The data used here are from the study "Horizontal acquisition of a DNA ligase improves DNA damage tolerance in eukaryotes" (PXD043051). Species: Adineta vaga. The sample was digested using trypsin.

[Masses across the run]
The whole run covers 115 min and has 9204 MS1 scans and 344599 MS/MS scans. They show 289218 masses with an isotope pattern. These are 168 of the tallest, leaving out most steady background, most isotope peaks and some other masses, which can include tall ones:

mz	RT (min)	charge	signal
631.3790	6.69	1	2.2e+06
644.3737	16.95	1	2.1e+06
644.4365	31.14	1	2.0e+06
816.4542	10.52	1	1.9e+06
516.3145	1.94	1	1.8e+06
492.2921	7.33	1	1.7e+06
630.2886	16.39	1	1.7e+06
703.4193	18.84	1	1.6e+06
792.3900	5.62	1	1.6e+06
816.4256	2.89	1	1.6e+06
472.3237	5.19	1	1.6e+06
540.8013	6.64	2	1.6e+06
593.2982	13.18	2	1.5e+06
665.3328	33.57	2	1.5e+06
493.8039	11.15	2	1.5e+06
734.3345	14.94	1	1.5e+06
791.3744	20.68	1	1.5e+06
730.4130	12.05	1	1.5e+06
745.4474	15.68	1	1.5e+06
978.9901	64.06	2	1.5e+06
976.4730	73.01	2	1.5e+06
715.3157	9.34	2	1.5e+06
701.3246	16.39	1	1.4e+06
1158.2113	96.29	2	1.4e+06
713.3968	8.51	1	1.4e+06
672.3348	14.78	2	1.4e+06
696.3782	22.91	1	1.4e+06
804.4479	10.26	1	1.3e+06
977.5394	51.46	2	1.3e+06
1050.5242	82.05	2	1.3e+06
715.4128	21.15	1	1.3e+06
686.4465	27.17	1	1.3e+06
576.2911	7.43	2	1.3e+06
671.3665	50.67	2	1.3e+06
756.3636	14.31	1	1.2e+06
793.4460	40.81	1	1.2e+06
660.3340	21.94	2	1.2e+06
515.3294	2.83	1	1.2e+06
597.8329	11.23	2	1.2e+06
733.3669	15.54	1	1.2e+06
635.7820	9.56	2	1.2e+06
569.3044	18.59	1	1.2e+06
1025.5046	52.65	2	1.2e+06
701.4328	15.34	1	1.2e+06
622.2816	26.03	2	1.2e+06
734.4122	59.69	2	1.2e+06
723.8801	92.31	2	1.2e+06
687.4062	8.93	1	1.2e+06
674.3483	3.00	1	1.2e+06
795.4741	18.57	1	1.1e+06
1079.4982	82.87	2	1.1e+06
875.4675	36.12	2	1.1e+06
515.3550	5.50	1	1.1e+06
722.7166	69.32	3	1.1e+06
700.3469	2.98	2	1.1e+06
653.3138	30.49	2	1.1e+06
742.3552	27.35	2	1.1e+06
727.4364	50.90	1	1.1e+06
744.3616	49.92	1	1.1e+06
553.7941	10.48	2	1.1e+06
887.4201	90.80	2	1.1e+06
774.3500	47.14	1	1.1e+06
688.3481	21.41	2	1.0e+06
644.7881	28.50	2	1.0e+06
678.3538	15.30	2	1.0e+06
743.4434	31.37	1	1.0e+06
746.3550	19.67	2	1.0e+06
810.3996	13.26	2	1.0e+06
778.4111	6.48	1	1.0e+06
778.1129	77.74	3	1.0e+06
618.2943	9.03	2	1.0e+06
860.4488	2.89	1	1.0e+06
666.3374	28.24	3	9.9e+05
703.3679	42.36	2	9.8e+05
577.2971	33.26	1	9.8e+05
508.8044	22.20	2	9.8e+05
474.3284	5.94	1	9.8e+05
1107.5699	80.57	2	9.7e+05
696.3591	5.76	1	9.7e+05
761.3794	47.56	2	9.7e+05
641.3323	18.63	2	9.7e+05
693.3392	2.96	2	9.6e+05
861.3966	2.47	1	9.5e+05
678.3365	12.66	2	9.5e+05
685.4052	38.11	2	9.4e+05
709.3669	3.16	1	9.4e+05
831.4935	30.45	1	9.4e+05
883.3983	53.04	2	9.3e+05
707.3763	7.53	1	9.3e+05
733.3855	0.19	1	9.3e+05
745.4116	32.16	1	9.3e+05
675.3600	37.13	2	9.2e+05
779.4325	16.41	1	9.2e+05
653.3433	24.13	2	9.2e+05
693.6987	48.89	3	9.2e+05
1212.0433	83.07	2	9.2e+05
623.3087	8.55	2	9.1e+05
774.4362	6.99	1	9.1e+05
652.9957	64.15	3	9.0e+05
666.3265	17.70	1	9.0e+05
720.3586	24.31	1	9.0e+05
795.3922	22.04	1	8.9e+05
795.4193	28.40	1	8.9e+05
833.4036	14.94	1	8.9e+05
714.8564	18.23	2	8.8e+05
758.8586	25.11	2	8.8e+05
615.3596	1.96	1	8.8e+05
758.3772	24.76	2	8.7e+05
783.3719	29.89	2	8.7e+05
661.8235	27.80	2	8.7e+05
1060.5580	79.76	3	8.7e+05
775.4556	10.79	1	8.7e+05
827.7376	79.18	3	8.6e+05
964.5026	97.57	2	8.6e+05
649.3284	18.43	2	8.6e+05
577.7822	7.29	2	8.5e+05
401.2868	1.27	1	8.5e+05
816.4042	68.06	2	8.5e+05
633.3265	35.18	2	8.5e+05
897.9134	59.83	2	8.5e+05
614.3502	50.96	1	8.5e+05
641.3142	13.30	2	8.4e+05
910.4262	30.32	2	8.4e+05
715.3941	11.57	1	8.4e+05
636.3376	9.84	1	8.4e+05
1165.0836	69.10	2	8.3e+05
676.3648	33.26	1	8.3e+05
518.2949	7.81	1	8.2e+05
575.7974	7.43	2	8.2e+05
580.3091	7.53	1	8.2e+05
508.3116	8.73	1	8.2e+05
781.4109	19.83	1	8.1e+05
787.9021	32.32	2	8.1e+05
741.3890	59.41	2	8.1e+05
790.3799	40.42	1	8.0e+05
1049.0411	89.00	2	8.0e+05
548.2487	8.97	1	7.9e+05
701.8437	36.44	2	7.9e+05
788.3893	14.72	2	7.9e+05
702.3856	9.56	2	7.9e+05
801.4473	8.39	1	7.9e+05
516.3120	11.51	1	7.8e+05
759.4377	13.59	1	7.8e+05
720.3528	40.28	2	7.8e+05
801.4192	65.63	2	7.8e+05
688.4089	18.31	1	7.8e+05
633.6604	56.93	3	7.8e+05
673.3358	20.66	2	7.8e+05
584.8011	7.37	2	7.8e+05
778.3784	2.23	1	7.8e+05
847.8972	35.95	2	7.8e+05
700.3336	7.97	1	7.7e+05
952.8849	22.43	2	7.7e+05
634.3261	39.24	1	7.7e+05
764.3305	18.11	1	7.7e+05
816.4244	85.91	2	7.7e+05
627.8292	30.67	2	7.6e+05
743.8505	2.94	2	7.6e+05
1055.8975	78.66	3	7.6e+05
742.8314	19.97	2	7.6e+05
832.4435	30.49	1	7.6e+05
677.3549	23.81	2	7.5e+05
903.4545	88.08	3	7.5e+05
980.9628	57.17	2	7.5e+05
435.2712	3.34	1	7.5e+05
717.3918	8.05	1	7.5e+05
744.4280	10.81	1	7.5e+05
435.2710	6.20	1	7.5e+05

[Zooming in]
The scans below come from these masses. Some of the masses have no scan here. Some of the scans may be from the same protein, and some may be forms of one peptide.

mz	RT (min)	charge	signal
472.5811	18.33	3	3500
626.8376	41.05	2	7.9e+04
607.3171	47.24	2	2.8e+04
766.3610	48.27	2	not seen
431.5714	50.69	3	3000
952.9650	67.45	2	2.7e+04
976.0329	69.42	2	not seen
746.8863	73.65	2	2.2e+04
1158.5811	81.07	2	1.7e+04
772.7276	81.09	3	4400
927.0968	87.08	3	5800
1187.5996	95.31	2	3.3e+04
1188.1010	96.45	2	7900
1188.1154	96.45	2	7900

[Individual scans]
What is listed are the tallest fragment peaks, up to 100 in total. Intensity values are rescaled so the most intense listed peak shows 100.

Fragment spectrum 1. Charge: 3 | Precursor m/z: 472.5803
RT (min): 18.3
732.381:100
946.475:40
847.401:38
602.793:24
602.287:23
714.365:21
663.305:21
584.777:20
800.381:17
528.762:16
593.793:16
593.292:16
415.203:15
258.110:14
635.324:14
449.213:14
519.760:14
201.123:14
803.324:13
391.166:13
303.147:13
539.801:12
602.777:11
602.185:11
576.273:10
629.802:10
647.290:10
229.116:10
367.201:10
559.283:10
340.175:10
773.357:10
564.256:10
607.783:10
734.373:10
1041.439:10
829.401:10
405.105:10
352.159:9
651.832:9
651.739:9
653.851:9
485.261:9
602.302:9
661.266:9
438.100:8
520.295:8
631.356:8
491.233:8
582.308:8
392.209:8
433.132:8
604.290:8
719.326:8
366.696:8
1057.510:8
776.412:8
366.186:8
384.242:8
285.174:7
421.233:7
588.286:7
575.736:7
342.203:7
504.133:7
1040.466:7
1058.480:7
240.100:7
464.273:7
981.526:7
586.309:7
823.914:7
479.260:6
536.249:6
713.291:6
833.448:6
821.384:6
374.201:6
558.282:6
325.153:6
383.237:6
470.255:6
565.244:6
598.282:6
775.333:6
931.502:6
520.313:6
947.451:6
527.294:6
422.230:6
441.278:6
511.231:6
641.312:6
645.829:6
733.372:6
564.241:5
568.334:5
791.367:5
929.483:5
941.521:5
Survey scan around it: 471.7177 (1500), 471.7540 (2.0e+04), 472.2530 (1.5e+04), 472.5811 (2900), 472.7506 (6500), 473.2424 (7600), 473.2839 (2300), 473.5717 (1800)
Proposed sequence: LVEQVDPDHVHK
Conf.: 99%
Competing matches: none close
Protein: Dynein axonemal heavy chain 1 (EDS130_LOCUS19340, A0A814N5W7, Adineta ricciae)
Fragment assignments: y6 = 732.381, y8 = 946.475, y7 = 847.401, y10++ 13C = 602.793, y10++ = 602.287, y6-H2O = 714.365, y9-H2O++ = 528.762, y10-H2O++ 13C = 593.793, y10-H2O++ = 593.292, y7-H2O++ = 415.203, y5 = 635.324, int(PDHV) = 449.213, y7-H2O = 829.401, int(DHV) = 352.159, y11++ = 651.832, y4 = 520.295, y6++ = 366.696, y9-NH3 = 1057.510, b3 = 342.203, b10-NH3++ = 558.282, y3 = 383.237, b4 = 470.255

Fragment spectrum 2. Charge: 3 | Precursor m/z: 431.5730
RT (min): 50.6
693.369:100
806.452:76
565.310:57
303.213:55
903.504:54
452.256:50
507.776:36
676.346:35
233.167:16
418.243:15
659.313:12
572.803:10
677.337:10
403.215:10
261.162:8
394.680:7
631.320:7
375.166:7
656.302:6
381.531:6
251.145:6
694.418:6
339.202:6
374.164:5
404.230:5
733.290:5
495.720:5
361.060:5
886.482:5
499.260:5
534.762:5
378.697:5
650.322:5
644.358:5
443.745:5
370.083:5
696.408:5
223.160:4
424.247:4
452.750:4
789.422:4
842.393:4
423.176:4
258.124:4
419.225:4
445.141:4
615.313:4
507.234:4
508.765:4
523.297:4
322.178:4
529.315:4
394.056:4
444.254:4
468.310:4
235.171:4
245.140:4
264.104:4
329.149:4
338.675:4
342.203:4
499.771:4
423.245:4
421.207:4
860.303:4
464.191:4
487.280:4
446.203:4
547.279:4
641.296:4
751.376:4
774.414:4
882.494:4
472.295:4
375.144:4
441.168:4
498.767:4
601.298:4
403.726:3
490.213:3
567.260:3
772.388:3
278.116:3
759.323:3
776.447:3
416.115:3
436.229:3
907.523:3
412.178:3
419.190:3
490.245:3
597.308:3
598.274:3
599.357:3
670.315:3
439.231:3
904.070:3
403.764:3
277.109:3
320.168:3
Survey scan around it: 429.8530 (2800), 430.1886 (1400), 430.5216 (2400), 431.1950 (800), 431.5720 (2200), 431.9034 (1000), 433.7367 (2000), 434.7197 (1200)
Proposed sequence: LFEPLQFDKR
Conf.: 99%
Competing matches: none close
Protein: histone acetyltransferase (EDS130_LOCUS16188, A0A816CIW7, Adineta ricciae)
Fragment assignments: y5 = 693.369, y6 = 806.452, y4 = 565.310, y2 = 303.213, y7 = 903.504, y7++ = 452.256, y8-H2O++ = 507.776, y5-NH3 = 676.346, a2 = 233.167, y3 = 418.243, b2 = 261.162, int(PLQ) = 339.202, y7-NH3 = 886.482, y7-NH3++ = 443.745, y6-NH3 = 789.422, y5-NH3++ = 338.675, int(PLQFD) = 601.298, y6++ = 403.726

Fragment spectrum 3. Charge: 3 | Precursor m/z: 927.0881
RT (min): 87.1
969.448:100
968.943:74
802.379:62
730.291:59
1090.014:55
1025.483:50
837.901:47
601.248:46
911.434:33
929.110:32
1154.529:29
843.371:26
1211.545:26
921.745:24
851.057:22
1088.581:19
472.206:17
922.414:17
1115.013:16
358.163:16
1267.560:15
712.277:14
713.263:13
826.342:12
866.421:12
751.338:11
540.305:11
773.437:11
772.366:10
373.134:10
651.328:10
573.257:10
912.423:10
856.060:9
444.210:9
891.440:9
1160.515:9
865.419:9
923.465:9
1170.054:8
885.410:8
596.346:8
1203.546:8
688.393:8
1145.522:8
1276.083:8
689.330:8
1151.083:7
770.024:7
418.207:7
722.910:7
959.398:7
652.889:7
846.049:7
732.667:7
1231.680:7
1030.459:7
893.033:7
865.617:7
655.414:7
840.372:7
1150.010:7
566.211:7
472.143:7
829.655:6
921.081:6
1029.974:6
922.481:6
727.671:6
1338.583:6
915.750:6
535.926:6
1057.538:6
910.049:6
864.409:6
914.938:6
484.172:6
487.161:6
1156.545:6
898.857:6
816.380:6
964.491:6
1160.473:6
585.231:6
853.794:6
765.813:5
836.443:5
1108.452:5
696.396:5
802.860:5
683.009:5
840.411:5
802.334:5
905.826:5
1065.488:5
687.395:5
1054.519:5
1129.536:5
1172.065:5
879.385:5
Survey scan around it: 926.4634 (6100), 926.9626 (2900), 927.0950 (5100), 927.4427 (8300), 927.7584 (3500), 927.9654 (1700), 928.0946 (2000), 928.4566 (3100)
Proposed sequence: no confident match

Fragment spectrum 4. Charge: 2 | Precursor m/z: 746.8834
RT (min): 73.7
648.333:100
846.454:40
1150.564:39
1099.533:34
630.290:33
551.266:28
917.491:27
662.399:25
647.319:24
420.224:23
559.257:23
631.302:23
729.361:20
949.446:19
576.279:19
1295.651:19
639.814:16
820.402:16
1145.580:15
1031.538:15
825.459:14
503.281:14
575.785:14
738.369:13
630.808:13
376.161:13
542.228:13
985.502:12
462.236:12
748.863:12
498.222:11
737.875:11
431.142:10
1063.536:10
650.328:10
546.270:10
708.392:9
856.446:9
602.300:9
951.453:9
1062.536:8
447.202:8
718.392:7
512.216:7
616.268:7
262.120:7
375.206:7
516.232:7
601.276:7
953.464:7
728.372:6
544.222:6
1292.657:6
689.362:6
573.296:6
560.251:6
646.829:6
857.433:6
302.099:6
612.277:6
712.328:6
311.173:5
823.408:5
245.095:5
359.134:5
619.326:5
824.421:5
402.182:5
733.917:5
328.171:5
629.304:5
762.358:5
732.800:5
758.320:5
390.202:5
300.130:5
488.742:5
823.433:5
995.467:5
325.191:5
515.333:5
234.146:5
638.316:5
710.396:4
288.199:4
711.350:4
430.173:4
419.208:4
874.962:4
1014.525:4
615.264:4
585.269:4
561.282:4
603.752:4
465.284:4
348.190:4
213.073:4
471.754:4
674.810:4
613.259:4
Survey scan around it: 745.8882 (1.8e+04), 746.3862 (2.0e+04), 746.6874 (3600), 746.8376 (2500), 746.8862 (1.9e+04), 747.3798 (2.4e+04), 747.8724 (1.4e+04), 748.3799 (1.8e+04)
Proposed sequence: SLFNNAVPVMWSK
Conf.: 99%
Competing matches: none close
Protein: Dynein axonemal heavy chain 1 (EDS130_LOCUS19340, A0A814N5W7, Adineta ricciae)
Fragment assignments: y7 = 846.454, b6-NH3 = 630.290, y4 = 551.266, y8 = 917.491, b6 = 647.319, y3 = 420.224, b5-NH3 = 559.257, b7-NH3 = 729.361, b5 = 576.279, y10 = 1145.580, y9 = 1031.538, parent-NH3++ = 738.369, int(FNN) = 376.161, b4 = 462.236, parent-H2O++ = 737.875, y5 = 650.328, int(FNNA) = 447.202, int(LFN) = 375.206, b7-H2O = 728.372, y11 = 1292.657, y10++ = 573.296, y11++ = 646.829, a6 = 619.326, int(PVM) = 328.171, b6-H2O = 629.304, int(NNA) = 300.130, y2 = 234.146, y11-NH3++ = 638.316, y9-NH3 = 1014.525, b3 = 348.190
Likely also present: DADELEMWINEK (2+, m/z 746.84): b3 = 302.099, y3 = 390.202, b4 = 431.142, y4 = 503.281, y5 = 689.362, y6 = 820.402, y7 = 949.446, y8 = 1062.536

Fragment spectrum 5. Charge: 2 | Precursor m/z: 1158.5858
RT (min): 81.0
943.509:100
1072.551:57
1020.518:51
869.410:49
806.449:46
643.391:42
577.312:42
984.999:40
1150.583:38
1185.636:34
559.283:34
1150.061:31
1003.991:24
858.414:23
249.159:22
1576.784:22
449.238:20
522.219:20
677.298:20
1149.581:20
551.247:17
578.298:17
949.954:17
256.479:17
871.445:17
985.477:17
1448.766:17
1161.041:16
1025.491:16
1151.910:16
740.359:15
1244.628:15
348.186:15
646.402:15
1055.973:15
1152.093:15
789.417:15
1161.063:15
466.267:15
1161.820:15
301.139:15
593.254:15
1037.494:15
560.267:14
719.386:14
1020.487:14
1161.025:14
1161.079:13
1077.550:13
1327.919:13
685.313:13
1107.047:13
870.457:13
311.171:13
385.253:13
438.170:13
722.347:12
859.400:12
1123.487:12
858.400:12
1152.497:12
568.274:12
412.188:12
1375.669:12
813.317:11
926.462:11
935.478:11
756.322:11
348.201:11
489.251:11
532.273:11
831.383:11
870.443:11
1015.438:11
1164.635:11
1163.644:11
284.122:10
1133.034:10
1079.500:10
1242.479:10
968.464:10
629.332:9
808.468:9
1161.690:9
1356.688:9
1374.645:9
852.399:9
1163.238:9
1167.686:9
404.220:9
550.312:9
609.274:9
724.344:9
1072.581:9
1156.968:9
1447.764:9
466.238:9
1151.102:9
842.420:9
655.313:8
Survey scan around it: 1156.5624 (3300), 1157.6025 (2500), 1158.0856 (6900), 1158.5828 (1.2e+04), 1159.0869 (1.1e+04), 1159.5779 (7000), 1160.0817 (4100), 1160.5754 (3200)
Proposed sequence: YLATQYEYVIEHYQNIIR
Conf.: 99%
Competing matches: none close
Protein: histone acetyltransferase (EDS130_LOCUS16188, A0A816CIW7, Adineta ricciae)
Fragment assignments: y7 = 943.509, y8 = 1072.551, y16++ = 1020.518, b7 = 869.410, y6 = 806.449, y5 = 643.391, y15++ = 984.999, y9 = 1185.636, b5-H2O = 559.283, parent-NH3++ = 1150.061, a2 = 249.159, y12 = 1576.784, b4 = 449.238, int(TQYE) = 522.219, parent-H2O++ = 1149.581, b6 = 740.359, b10 = 1244.628, b3 = 348.186, y6-NH3 = 789.417, b5-NH3 = 560.267, b6-H2O = 722.347, y13++ = 870.443, b8-NH3 = 1015.438, y11 = 1447.764

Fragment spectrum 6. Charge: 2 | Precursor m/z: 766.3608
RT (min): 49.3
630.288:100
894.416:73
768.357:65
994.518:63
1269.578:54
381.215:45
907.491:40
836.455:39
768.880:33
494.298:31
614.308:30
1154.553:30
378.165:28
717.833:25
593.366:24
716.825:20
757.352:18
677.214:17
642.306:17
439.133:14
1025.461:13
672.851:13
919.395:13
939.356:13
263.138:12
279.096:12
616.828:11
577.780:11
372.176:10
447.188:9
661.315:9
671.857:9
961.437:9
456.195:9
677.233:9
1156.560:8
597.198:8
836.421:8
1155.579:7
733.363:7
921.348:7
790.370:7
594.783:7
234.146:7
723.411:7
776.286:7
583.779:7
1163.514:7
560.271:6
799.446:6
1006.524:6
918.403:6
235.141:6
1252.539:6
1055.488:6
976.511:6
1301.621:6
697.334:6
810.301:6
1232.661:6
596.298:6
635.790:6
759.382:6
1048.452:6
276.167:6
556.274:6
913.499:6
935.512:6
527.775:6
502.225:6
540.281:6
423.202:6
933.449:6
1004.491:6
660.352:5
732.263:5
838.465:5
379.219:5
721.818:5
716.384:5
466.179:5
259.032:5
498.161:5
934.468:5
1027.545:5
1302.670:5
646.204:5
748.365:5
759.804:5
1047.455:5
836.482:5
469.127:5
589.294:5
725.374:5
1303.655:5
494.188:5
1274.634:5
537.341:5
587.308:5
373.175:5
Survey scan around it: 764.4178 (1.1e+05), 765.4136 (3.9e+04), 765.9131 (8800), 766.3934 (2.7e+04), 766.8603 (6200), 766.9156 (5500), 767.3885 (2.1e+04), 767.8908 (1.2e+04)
Proposed sequence: VYDC[+57.0215]SANEVISFK
Conf.: 99%
Competing matches: none close
Protein: a variant or close relative of histone acetyltransferase (EDS130_LOCUS16188, A0A816CIW7, Adineta ricciae)
Fragment assignments: y9 = 994.518, y11 = 1269.578, y3 = 381.215, y8 = 907.491, y7 = 836.455, y4 = 494.298, y10 = 1154.553, b3 = 378.165, y5 = 593.366, y12++ = 716.825, parent-H2O++ = 757.352, b8 = 939.356, b2 = 263.138, y10++ = 577.780, b8-H2O = 921.348, a2 = 235.141, y11-NH3 = 1252.539, y9-H2O = 976.511, b7 = 810.301

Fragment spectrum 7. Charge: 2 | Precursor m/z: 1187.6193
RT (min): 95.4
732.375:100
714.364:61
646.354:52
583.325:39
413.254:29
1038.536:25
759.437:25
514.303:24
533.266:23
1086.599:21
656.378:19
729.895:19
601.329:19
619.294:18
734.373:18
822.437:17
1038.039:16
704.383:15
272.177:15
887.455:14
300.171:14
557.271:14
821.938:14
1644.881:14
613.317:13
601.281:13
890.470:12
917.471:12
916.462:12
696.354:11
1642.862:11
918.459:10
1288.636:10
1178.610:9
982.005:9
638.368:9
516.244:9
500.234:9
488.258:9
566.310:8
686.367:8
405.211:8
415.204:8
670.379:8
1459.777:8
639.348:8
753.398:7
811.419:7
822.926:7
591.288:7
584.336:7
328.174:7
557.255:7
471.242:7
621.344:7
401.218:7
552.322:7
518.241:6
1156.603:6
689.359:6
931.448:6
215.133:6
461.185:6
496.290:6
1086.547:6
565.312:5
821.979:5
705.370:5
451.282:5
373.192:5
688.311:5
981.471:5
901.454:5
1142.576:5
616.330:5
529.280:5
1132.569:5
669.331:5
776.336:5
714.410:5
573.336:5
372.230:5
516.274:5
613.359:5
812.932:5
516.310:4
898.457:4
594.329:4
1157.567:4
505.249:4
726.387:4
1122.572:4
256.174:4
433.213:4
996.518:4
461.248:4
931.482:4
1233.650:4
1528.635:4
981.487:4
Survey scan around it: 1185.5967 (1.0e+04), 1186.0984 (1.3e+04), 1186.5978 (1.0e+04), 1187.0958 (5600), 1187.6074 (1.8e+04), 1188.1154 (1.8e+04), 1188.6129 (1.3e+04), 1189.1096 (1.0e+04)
Proposed sequence: LWLTSMPSPQFPVMILQNGSK
Conf.: 99%
Competing matches: none close
Protein: Dynein axonemal heavy chain 1 (EDS130_LOCUS19340, A0A814N5W7, Adineta ricciae)
Fragment assignments: b6 = 732.375, b6-H2O = 714.364, y6 = 646.354, b5-H2O = 583.325, b3 = 413.254, y19++ 13C = 1038.536, y7 = 759.437, b4 = 514.303, y5 = 533.266, y10 = 1086.599, y13++ = 729.895, b5 = 601.329, y15++ 13C = 822.437, y19++ = 1038.039, a6 = 704.383, a2 = 272.177, y16++ = 887.455, b2 = 300.171, int(PSPQF) = 557.271, y15++ = 821.938, y8 = 890.470, b8 13C = 917.471, b8 = 916.462, y15 = 1642.862, b11 = 1288.636, parent-H2O++ = 1178.610, y5-NH3 = 516.244, y4 = 405.211, b7-H2O = 811.419, int(WLT) = 401.218, b4-H2O = 496.290, a5 = 573.336, y15-H2O++ = 812.932, b8-H2O = 898.457, y20-NH3++ = 1122.572, int(LTSM) = 433.213, y11 = 1233.650, y18++ = 981.487

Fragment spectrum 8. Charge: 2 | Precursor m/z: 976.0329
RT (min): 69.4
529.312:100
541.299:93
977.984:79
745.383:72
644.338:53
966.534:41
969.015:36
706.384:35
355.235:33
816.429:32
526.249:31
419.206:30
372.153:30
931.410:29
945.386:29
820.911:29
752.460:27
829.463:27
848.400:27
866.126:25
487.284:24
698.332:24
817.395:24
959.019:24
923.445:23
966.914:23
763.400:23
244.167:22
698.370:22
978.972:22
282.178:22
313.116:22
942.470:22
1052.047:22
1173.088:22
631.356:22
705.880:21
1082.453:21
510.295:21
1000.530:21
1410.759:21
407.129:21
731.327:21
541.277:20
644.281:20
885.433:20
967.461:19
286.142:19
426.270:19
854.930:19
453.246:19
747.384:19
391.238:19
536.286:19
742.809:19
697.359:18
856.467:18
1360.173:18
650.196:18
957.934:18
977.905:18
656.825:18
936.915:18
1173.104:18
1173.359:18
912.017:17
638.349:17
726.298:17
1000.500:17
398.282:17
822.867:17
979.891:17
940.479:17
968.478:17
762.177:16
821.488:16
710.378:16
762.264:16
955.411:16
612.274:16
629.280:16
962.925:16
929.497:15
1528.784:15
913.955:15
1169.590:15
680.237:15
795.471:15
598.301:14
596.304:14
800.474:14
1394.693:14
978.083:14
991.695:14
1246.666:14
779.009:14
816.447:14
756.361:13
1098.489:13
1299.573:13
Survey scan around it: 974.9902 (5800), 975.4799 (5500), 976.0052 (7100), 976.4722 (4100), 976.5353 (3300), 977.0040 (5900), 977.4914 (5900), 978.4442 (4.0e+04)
Proposed sequence: LQLADPALEALATDPEKR
Conf.: 99%
Competing matches: none close
Protein: histone acetyltransferase (EDS130_LOCUS16188, A0A816CIW7, Adineta ricciae)
Fragment assignments: y4 = 529.312, b5 = 541.299, y6 = 745.383, y5 = 644.338, y13++ 13C = 706.384, b3 = 355.235, y7 = 816.429, y14++ = 763.400, y13++ = 705.880, y9 = 1000.530, y13 = 1410.759, b4 = 426.270, y13-NH3++ = 697.359, b6 = 638.349, y8 = 929.497

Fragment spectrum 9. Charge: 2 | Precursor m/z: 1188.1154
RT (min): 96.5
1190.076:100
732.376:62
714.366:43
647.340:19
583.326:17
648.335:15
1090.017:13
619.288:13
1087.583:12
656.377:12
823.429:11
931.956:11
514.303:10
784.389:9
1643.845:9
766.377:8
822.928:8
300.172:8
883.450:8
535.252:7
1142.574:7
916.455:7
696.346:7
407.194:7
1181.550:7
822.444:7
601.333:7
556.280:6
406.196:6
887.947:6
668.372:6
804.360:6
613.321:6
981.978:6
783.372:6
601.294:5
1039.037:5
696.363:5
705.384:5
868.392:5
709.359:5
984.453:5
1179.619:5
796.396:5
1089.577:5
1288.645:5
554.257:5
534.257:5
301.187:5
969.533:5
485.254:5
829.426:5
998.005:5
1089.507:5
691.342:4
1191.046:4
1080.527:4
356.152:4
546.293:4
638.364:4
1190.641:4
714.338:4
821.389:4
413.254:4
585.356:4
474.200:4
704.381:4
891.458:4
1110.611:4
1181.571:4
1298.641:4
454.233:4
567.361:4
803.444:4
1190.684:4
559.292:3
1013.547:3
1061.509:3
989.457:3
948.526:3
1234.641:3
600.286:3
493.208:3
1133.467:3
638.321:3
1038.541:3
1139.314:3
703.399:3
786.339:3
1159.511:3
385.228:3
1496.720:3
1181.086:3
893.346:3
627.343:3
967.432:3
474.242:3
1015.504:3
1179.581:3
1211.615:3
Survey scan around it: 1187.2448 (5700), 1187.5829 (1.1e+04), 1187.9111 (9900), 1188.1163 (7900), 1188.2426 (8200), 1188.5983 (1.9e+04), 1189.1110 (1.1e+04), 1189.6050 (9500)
Proposed sequence: none found

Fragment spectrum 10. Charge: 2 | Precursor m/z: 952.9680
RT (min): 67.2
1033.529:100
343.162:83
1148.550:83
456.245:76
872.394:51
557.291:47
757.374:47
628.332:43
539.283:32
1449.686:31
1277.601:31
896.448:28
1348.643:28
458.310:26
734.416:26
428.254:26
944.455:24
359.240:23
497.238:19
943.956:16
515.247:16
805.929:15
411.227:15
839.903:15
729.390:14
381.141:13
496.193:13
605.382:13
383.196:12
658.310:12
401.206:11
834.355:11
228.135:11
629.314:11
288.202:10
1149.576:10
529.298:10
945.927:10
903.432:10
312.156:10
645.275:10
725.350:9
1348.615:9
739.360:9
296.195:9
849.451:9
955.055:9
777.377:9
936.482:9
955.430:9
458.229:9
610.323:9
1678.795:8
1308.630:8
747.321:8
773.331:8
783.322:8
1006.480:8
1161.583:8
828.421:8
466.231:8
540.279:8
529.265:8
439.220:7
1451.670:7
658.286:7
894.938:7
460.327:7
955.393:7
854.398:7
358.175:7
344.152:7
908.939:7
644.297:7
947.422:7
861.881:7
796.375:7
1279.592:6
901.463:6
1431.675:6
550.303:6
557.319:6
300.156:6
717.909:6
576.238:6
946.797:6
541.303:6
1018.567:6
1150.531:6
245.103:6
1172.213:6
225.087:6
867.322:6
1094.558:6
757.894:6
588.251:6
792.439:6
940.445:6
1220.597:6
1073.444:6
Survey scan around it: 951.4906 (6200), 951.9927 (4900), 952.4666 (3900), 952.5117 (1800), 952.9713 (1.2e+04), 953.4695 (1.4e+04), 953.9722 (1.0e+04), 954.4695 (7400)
Proposed sequence: VQDITAEDPSDEFVALR
Conf.: 99%
Competing matches: none close
Protein: histone acetyltransferase (EDS130_LOCUS16188, A0A816CIW7, Adineta ricciae)
Fragment assignments: y9 = 1033.529, b3 = 343.162, y10 = 1148.550, b4 = 456.245, b8 = 872.394, b5 = 557.291, b7 = 757.374, b6 = 628.332, b5-H2O = 539.283, y13 = 1449.686, y11 = 1277.601, y12 = 1348.643, y4 = 458.310, y6 = 734.416, a4 = 428.254, parent-NH3++ = 944.455, y3 = 359.240, parent-H2O++ = 943.956, y5 = 605.382, int(DITA) = 401.206, b2 = 228.135, y2 = 288.202, a5 = 529.298, y16++ = 903.432, y13++ = 725.350, b7-H2O = 739.360, y7 = 849.451, y8 = 936.482, b6-H2O = 610.323, b4-NH3 = 439.220, b8-H2O = 854.398, y13-H2O = 1431.675

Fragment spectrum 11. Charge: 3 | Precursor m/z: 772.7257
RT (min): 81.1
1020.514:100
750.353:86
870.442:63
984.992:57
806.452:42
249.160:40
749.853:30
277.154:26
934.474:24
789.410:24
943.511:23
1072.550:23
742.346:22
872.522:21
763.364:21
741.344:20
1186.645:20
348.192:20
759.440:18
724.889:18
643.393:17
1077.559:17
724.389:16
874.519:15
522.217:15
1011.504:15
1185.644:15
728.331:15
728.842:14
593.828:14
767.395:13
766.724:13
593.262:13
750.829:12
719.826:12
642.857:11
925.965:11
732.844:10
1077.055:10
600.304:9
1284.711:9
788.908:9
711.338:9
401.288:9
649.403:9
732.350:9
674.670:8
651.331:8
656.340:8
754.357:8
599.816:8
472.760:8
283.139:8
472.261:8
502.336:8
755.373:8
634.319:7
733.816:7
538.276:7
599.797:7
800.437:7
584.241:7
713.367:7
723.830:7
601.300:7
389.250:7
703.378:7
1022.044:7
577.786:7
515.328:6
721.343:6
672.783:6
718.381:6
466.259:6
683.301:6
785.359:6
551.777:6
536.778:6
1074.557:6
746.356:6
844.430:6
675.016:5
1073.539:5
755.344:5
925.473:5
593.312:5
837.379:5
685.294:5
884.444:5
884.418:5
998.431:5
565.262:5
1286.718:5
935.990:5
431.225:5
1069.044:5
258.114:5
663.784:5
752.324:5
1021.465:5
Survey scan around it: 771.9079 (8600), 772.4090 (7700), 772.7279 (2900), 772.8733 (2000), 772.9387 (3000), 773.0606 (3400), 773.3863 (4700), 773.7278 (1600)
The same neutral mass as scan 5, at another charge and at about the same time. The peaks in common include scan 5's y5, y6, y7, y8, y9, y13++, y15++ and y16++.
Proposed sequence: YLATQYEYVIEHYQNIIR
Conf.: 99%
Competing matches: none close
Protein: histone acetyltransferase (EDS130_LOCUS16188, A0A816CIW7, Adineta ricciae)
Fragment assignments: y16++ = 1020.514, y13++ = 870.442, y15++ = 984.992, y6 = 806.452, a2 = 249.160, b2 = 277.154, y14++ = 934.474, y7 = 943.511, y8 = 1072.550, y9 13C = 1186.645, b3 = 348.192, y11++ 13C = 724.889, y5 = 643.393, y17++ 13C = 1077.559, y11++ = 724.389, int(TQYE) = 522.217, y16-H2O++ = 1011.504, y9 = 1185.644, parent-H2O+++ = 766.724, y10++ = 642.857, y14-NH3++ = 925.965, y17++ = 1077.055, y10 = 1284.711, y12++ = 788.908, y3 = 401.288, y7++ 13C = 472.760, y7++ = 472.261, y4 = 515.328, y8++ = 536.778, y14-H2O++ = 925.473, b4-H2O = 431.225

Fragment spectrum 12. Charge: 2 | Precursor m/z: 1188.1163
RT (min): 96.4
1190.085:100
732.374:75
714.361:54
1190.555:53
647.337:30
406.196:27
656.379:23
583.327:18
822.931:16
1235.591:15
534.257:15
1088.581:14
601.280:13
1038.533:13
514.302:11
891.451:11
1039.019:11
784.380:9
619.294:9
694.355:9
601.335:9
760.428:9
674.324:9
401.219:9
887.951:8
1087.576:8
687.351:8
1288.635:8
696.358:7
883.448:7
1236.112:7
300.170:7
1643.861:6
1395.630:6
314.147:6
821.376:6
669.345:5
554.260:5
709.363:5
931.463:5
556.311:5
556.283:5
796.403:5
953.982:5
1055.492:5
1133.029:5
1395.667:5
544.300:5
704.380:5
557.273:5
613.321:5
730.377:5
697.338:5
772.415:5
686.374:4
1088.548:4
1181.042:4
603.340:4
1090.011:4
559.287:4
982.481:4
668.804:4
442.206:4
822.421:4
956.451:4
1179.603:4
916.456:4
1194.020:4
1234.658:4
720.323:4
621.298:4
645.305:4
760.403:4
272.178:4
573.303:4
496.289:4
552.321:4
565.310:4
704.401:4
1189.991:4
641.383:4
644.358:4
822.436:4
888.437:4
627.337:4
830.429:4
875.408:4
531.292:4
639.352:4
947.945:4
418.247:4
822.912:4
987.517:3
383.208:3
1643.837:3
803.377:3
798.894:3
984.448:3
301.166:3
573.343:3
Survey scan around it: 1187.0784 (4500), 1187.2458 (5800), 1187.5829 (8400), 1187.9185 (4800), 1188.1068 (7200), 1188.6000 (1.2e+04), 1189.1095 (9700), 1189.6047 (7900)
Proposed sequence: unknown

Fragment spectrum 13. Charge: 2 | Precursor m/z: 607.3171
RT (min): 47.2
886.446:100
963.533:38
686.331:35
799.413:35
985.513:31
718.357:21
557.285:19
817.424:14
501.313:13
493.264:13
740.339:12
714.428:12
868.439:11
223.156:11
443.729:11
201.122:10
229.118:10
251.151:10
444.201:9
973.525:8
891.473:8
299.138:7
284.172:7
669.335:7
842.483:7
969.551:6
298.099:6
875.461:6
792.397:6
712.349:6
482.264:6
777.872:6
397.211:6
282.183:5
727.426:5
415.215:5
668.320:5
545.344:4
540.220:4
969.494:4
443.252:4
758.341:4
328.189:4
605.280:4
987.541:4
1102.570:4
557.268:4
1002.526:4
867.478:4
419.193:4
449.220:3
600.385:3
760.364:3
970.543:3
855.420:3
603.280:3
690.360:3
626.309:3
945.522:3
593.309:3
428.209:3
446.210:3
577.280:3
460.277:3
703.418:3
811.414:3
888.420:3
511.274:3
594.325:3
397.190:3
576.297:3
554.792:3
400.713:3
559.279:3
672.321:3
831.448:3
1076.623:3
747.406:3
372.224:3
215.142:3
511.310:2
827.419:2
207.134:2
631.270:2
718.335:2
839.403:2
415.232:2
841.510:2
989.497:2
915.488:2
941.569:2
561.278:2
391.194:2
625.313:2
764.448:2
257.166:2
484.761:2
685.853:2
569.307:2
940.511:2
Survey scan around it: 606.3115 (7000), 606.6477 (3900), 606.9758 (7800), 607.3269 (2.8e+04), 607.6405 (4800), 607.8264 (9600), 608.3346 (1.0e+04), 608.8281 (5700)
Proposed sequence: DLVSLELC[+57.0215]HK
Conf.: 99%
Competing matches: none close
Protein: histone acetyltransferase (EDS130_LOCUS16188, A0A816CIW7, Adineta ricciae)
Fragment assignments: y7 = 886.446, y5 = 686.331, y6 = 799.413, y8 = 985.513, y4 = 557.285, y8++ = 493.264, y7-H2O = 868.439, y7++ = 443.729, a2 = 201.122, b2 = 229.118, y3 = 444.201, y2 = 284.172, int(C[+57.0215]H) = 298.099, b4-H2O = 397.211, b4 = 415.215, y5-H2O = 668.320, int(ELC[+57.0215]H) = 540.220, int(SLEL) = 443.252, b3 = 328.189

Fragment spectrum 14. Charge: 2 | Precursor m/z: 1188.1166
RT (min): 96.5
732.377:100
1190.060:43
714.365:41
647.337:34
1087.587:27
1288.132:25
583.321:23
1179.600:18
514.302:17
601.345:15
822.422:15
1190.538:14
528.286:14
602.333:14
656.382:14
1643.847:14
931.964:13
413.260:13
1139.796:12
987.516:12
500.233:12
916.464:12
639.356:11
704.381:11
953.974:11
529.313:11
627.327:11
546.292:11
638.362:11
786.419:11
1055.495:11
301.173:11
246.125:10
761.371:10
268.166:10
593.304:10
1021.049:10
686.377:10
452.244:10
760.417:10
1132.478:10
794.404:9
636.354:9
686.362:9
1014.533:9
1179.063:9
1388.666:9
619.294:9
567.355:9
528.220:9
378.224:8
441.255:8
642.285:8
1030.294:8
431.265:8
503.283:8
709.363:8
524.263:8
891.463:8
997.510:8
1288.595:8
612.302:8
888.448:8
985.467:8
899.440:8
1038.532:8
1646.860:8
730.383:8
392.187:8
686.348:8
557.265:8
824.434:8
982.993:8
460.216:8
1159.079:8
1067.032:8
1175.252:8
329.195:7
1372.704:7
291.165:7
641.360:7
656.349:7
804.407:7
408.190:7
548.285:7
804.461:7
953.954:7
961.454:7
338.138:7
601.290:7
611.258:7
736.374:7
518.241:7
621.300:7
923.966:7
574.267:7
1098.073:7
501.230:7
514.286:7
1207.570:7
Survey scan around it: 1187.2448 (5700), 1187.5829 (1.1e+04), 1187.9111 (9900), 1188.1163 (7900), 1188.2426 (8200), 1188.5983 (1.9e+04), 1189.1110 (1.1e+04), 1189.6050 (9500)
Against scan 7, the neutral mass is about 0.99 Da heavier. Shared peaks include scan 7's b3, b4, b6 and b8. Moved by the same mass, divided by the ion's charge: that scan's y6 to 647.337, y7 to 760.417, y8 to 891.463, y10 to 1087.587, y13++ to 730.383.
Proposed sequence: LWLTSMPSPQFPVMILQN[+0.9840]GSK
Conf.: 85%
Competing matches: LWLTSMPSPQFPVMILQ[+0.9840]NGSK 10%
Localization is not certain.
Protein: Dynein axonemal heavy chain 1 (EDS130_LOCUS19340, A0A814N5W7, Adineta ricciae)
Fragment assignments, assuming the first: b6 = 732.377, b6-H2O = 714.365, y6 = 647.337, y10 = 1087.587, b5-H2O = 583.321, parent-NH3++ = 1179.600, b4 = 514.302, b5 = 601.345, y15++ = 822.422, y15 = 1643.847, b3 = 413.260, b8 = 916.464, a6 = 704.381, y7 = 760.417, int(PVMI) = 441.255, y8 = 891.463, y19++ = 1038.532, y13++ = 730.383, y3 = 291.165

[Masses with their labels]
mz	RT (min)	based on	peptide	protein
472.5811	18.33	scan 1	LVEQVDPDHVHK	Dynein axonemal heavy chain 1 (A0A814N5W7)
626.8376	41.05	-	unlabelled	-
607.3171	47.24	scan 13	DLVSLELC[+57.0215]HK	histone acetyltransferase (A0A816CIW7)
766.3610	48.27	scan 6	VYDC[+57.0215]SANEVISFK	a variant or close relative of histone acetyltransferase (A0A816CIW7)
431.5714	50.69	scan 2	LFEPLQFDKR	histone acetyltransferase (A0A816CIW7)
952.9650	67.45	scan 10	VQDITAEDPSDEFVALR	histone acetyltransferase (A0A816CIW7)
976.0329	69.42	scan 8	LQLADPALEALATDPEKR	histone acetyltransferase (A0A816CIW7)
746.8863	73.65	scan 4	SLFNNAVPVMWSK	Dynein axonemal heavy chain 1 (A0A814N5W7)
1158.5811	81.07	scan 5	YLATQYEYVIEHYQNIIR	histone acetyltransferase (A0A816CIW7)
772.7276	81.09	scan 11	YLATQYEYVIEHYQNIIR	histone acetyltransferase (A0A816CIW7)
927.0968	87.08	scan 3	unlabelled	-
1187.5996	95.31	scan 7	LWLTSMPSPQFPVMILQNGSK	Dynein axonemal heavy chain 1 (A0A814N5W7)
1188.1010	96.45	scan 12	unlabelled	-
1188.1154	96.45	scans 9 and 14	LWLTSMPSPQFPVMILQN[+0.9840]GSK (site uncertain)	Dynein axonemal heavy chain 1 (A0A814N5W7)

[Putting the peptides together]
- Scans 1, 4, 7 and 14: 3 peptides of Dynein axonemal heavy chain 1 (EDS130_LOCUS19340, A0A814N5W7, Adineta ricciae). These scans cover residues 168-179, 183-203 and 488-500 of its 688 residues.
- Scans 2, 5, 6, 8, 10, 11 and 13: 6 peptides of histone acetyltransferase (EDS130_LOCUS16188, A0A816CIW7, Adineta ricciae) or of its close relatives.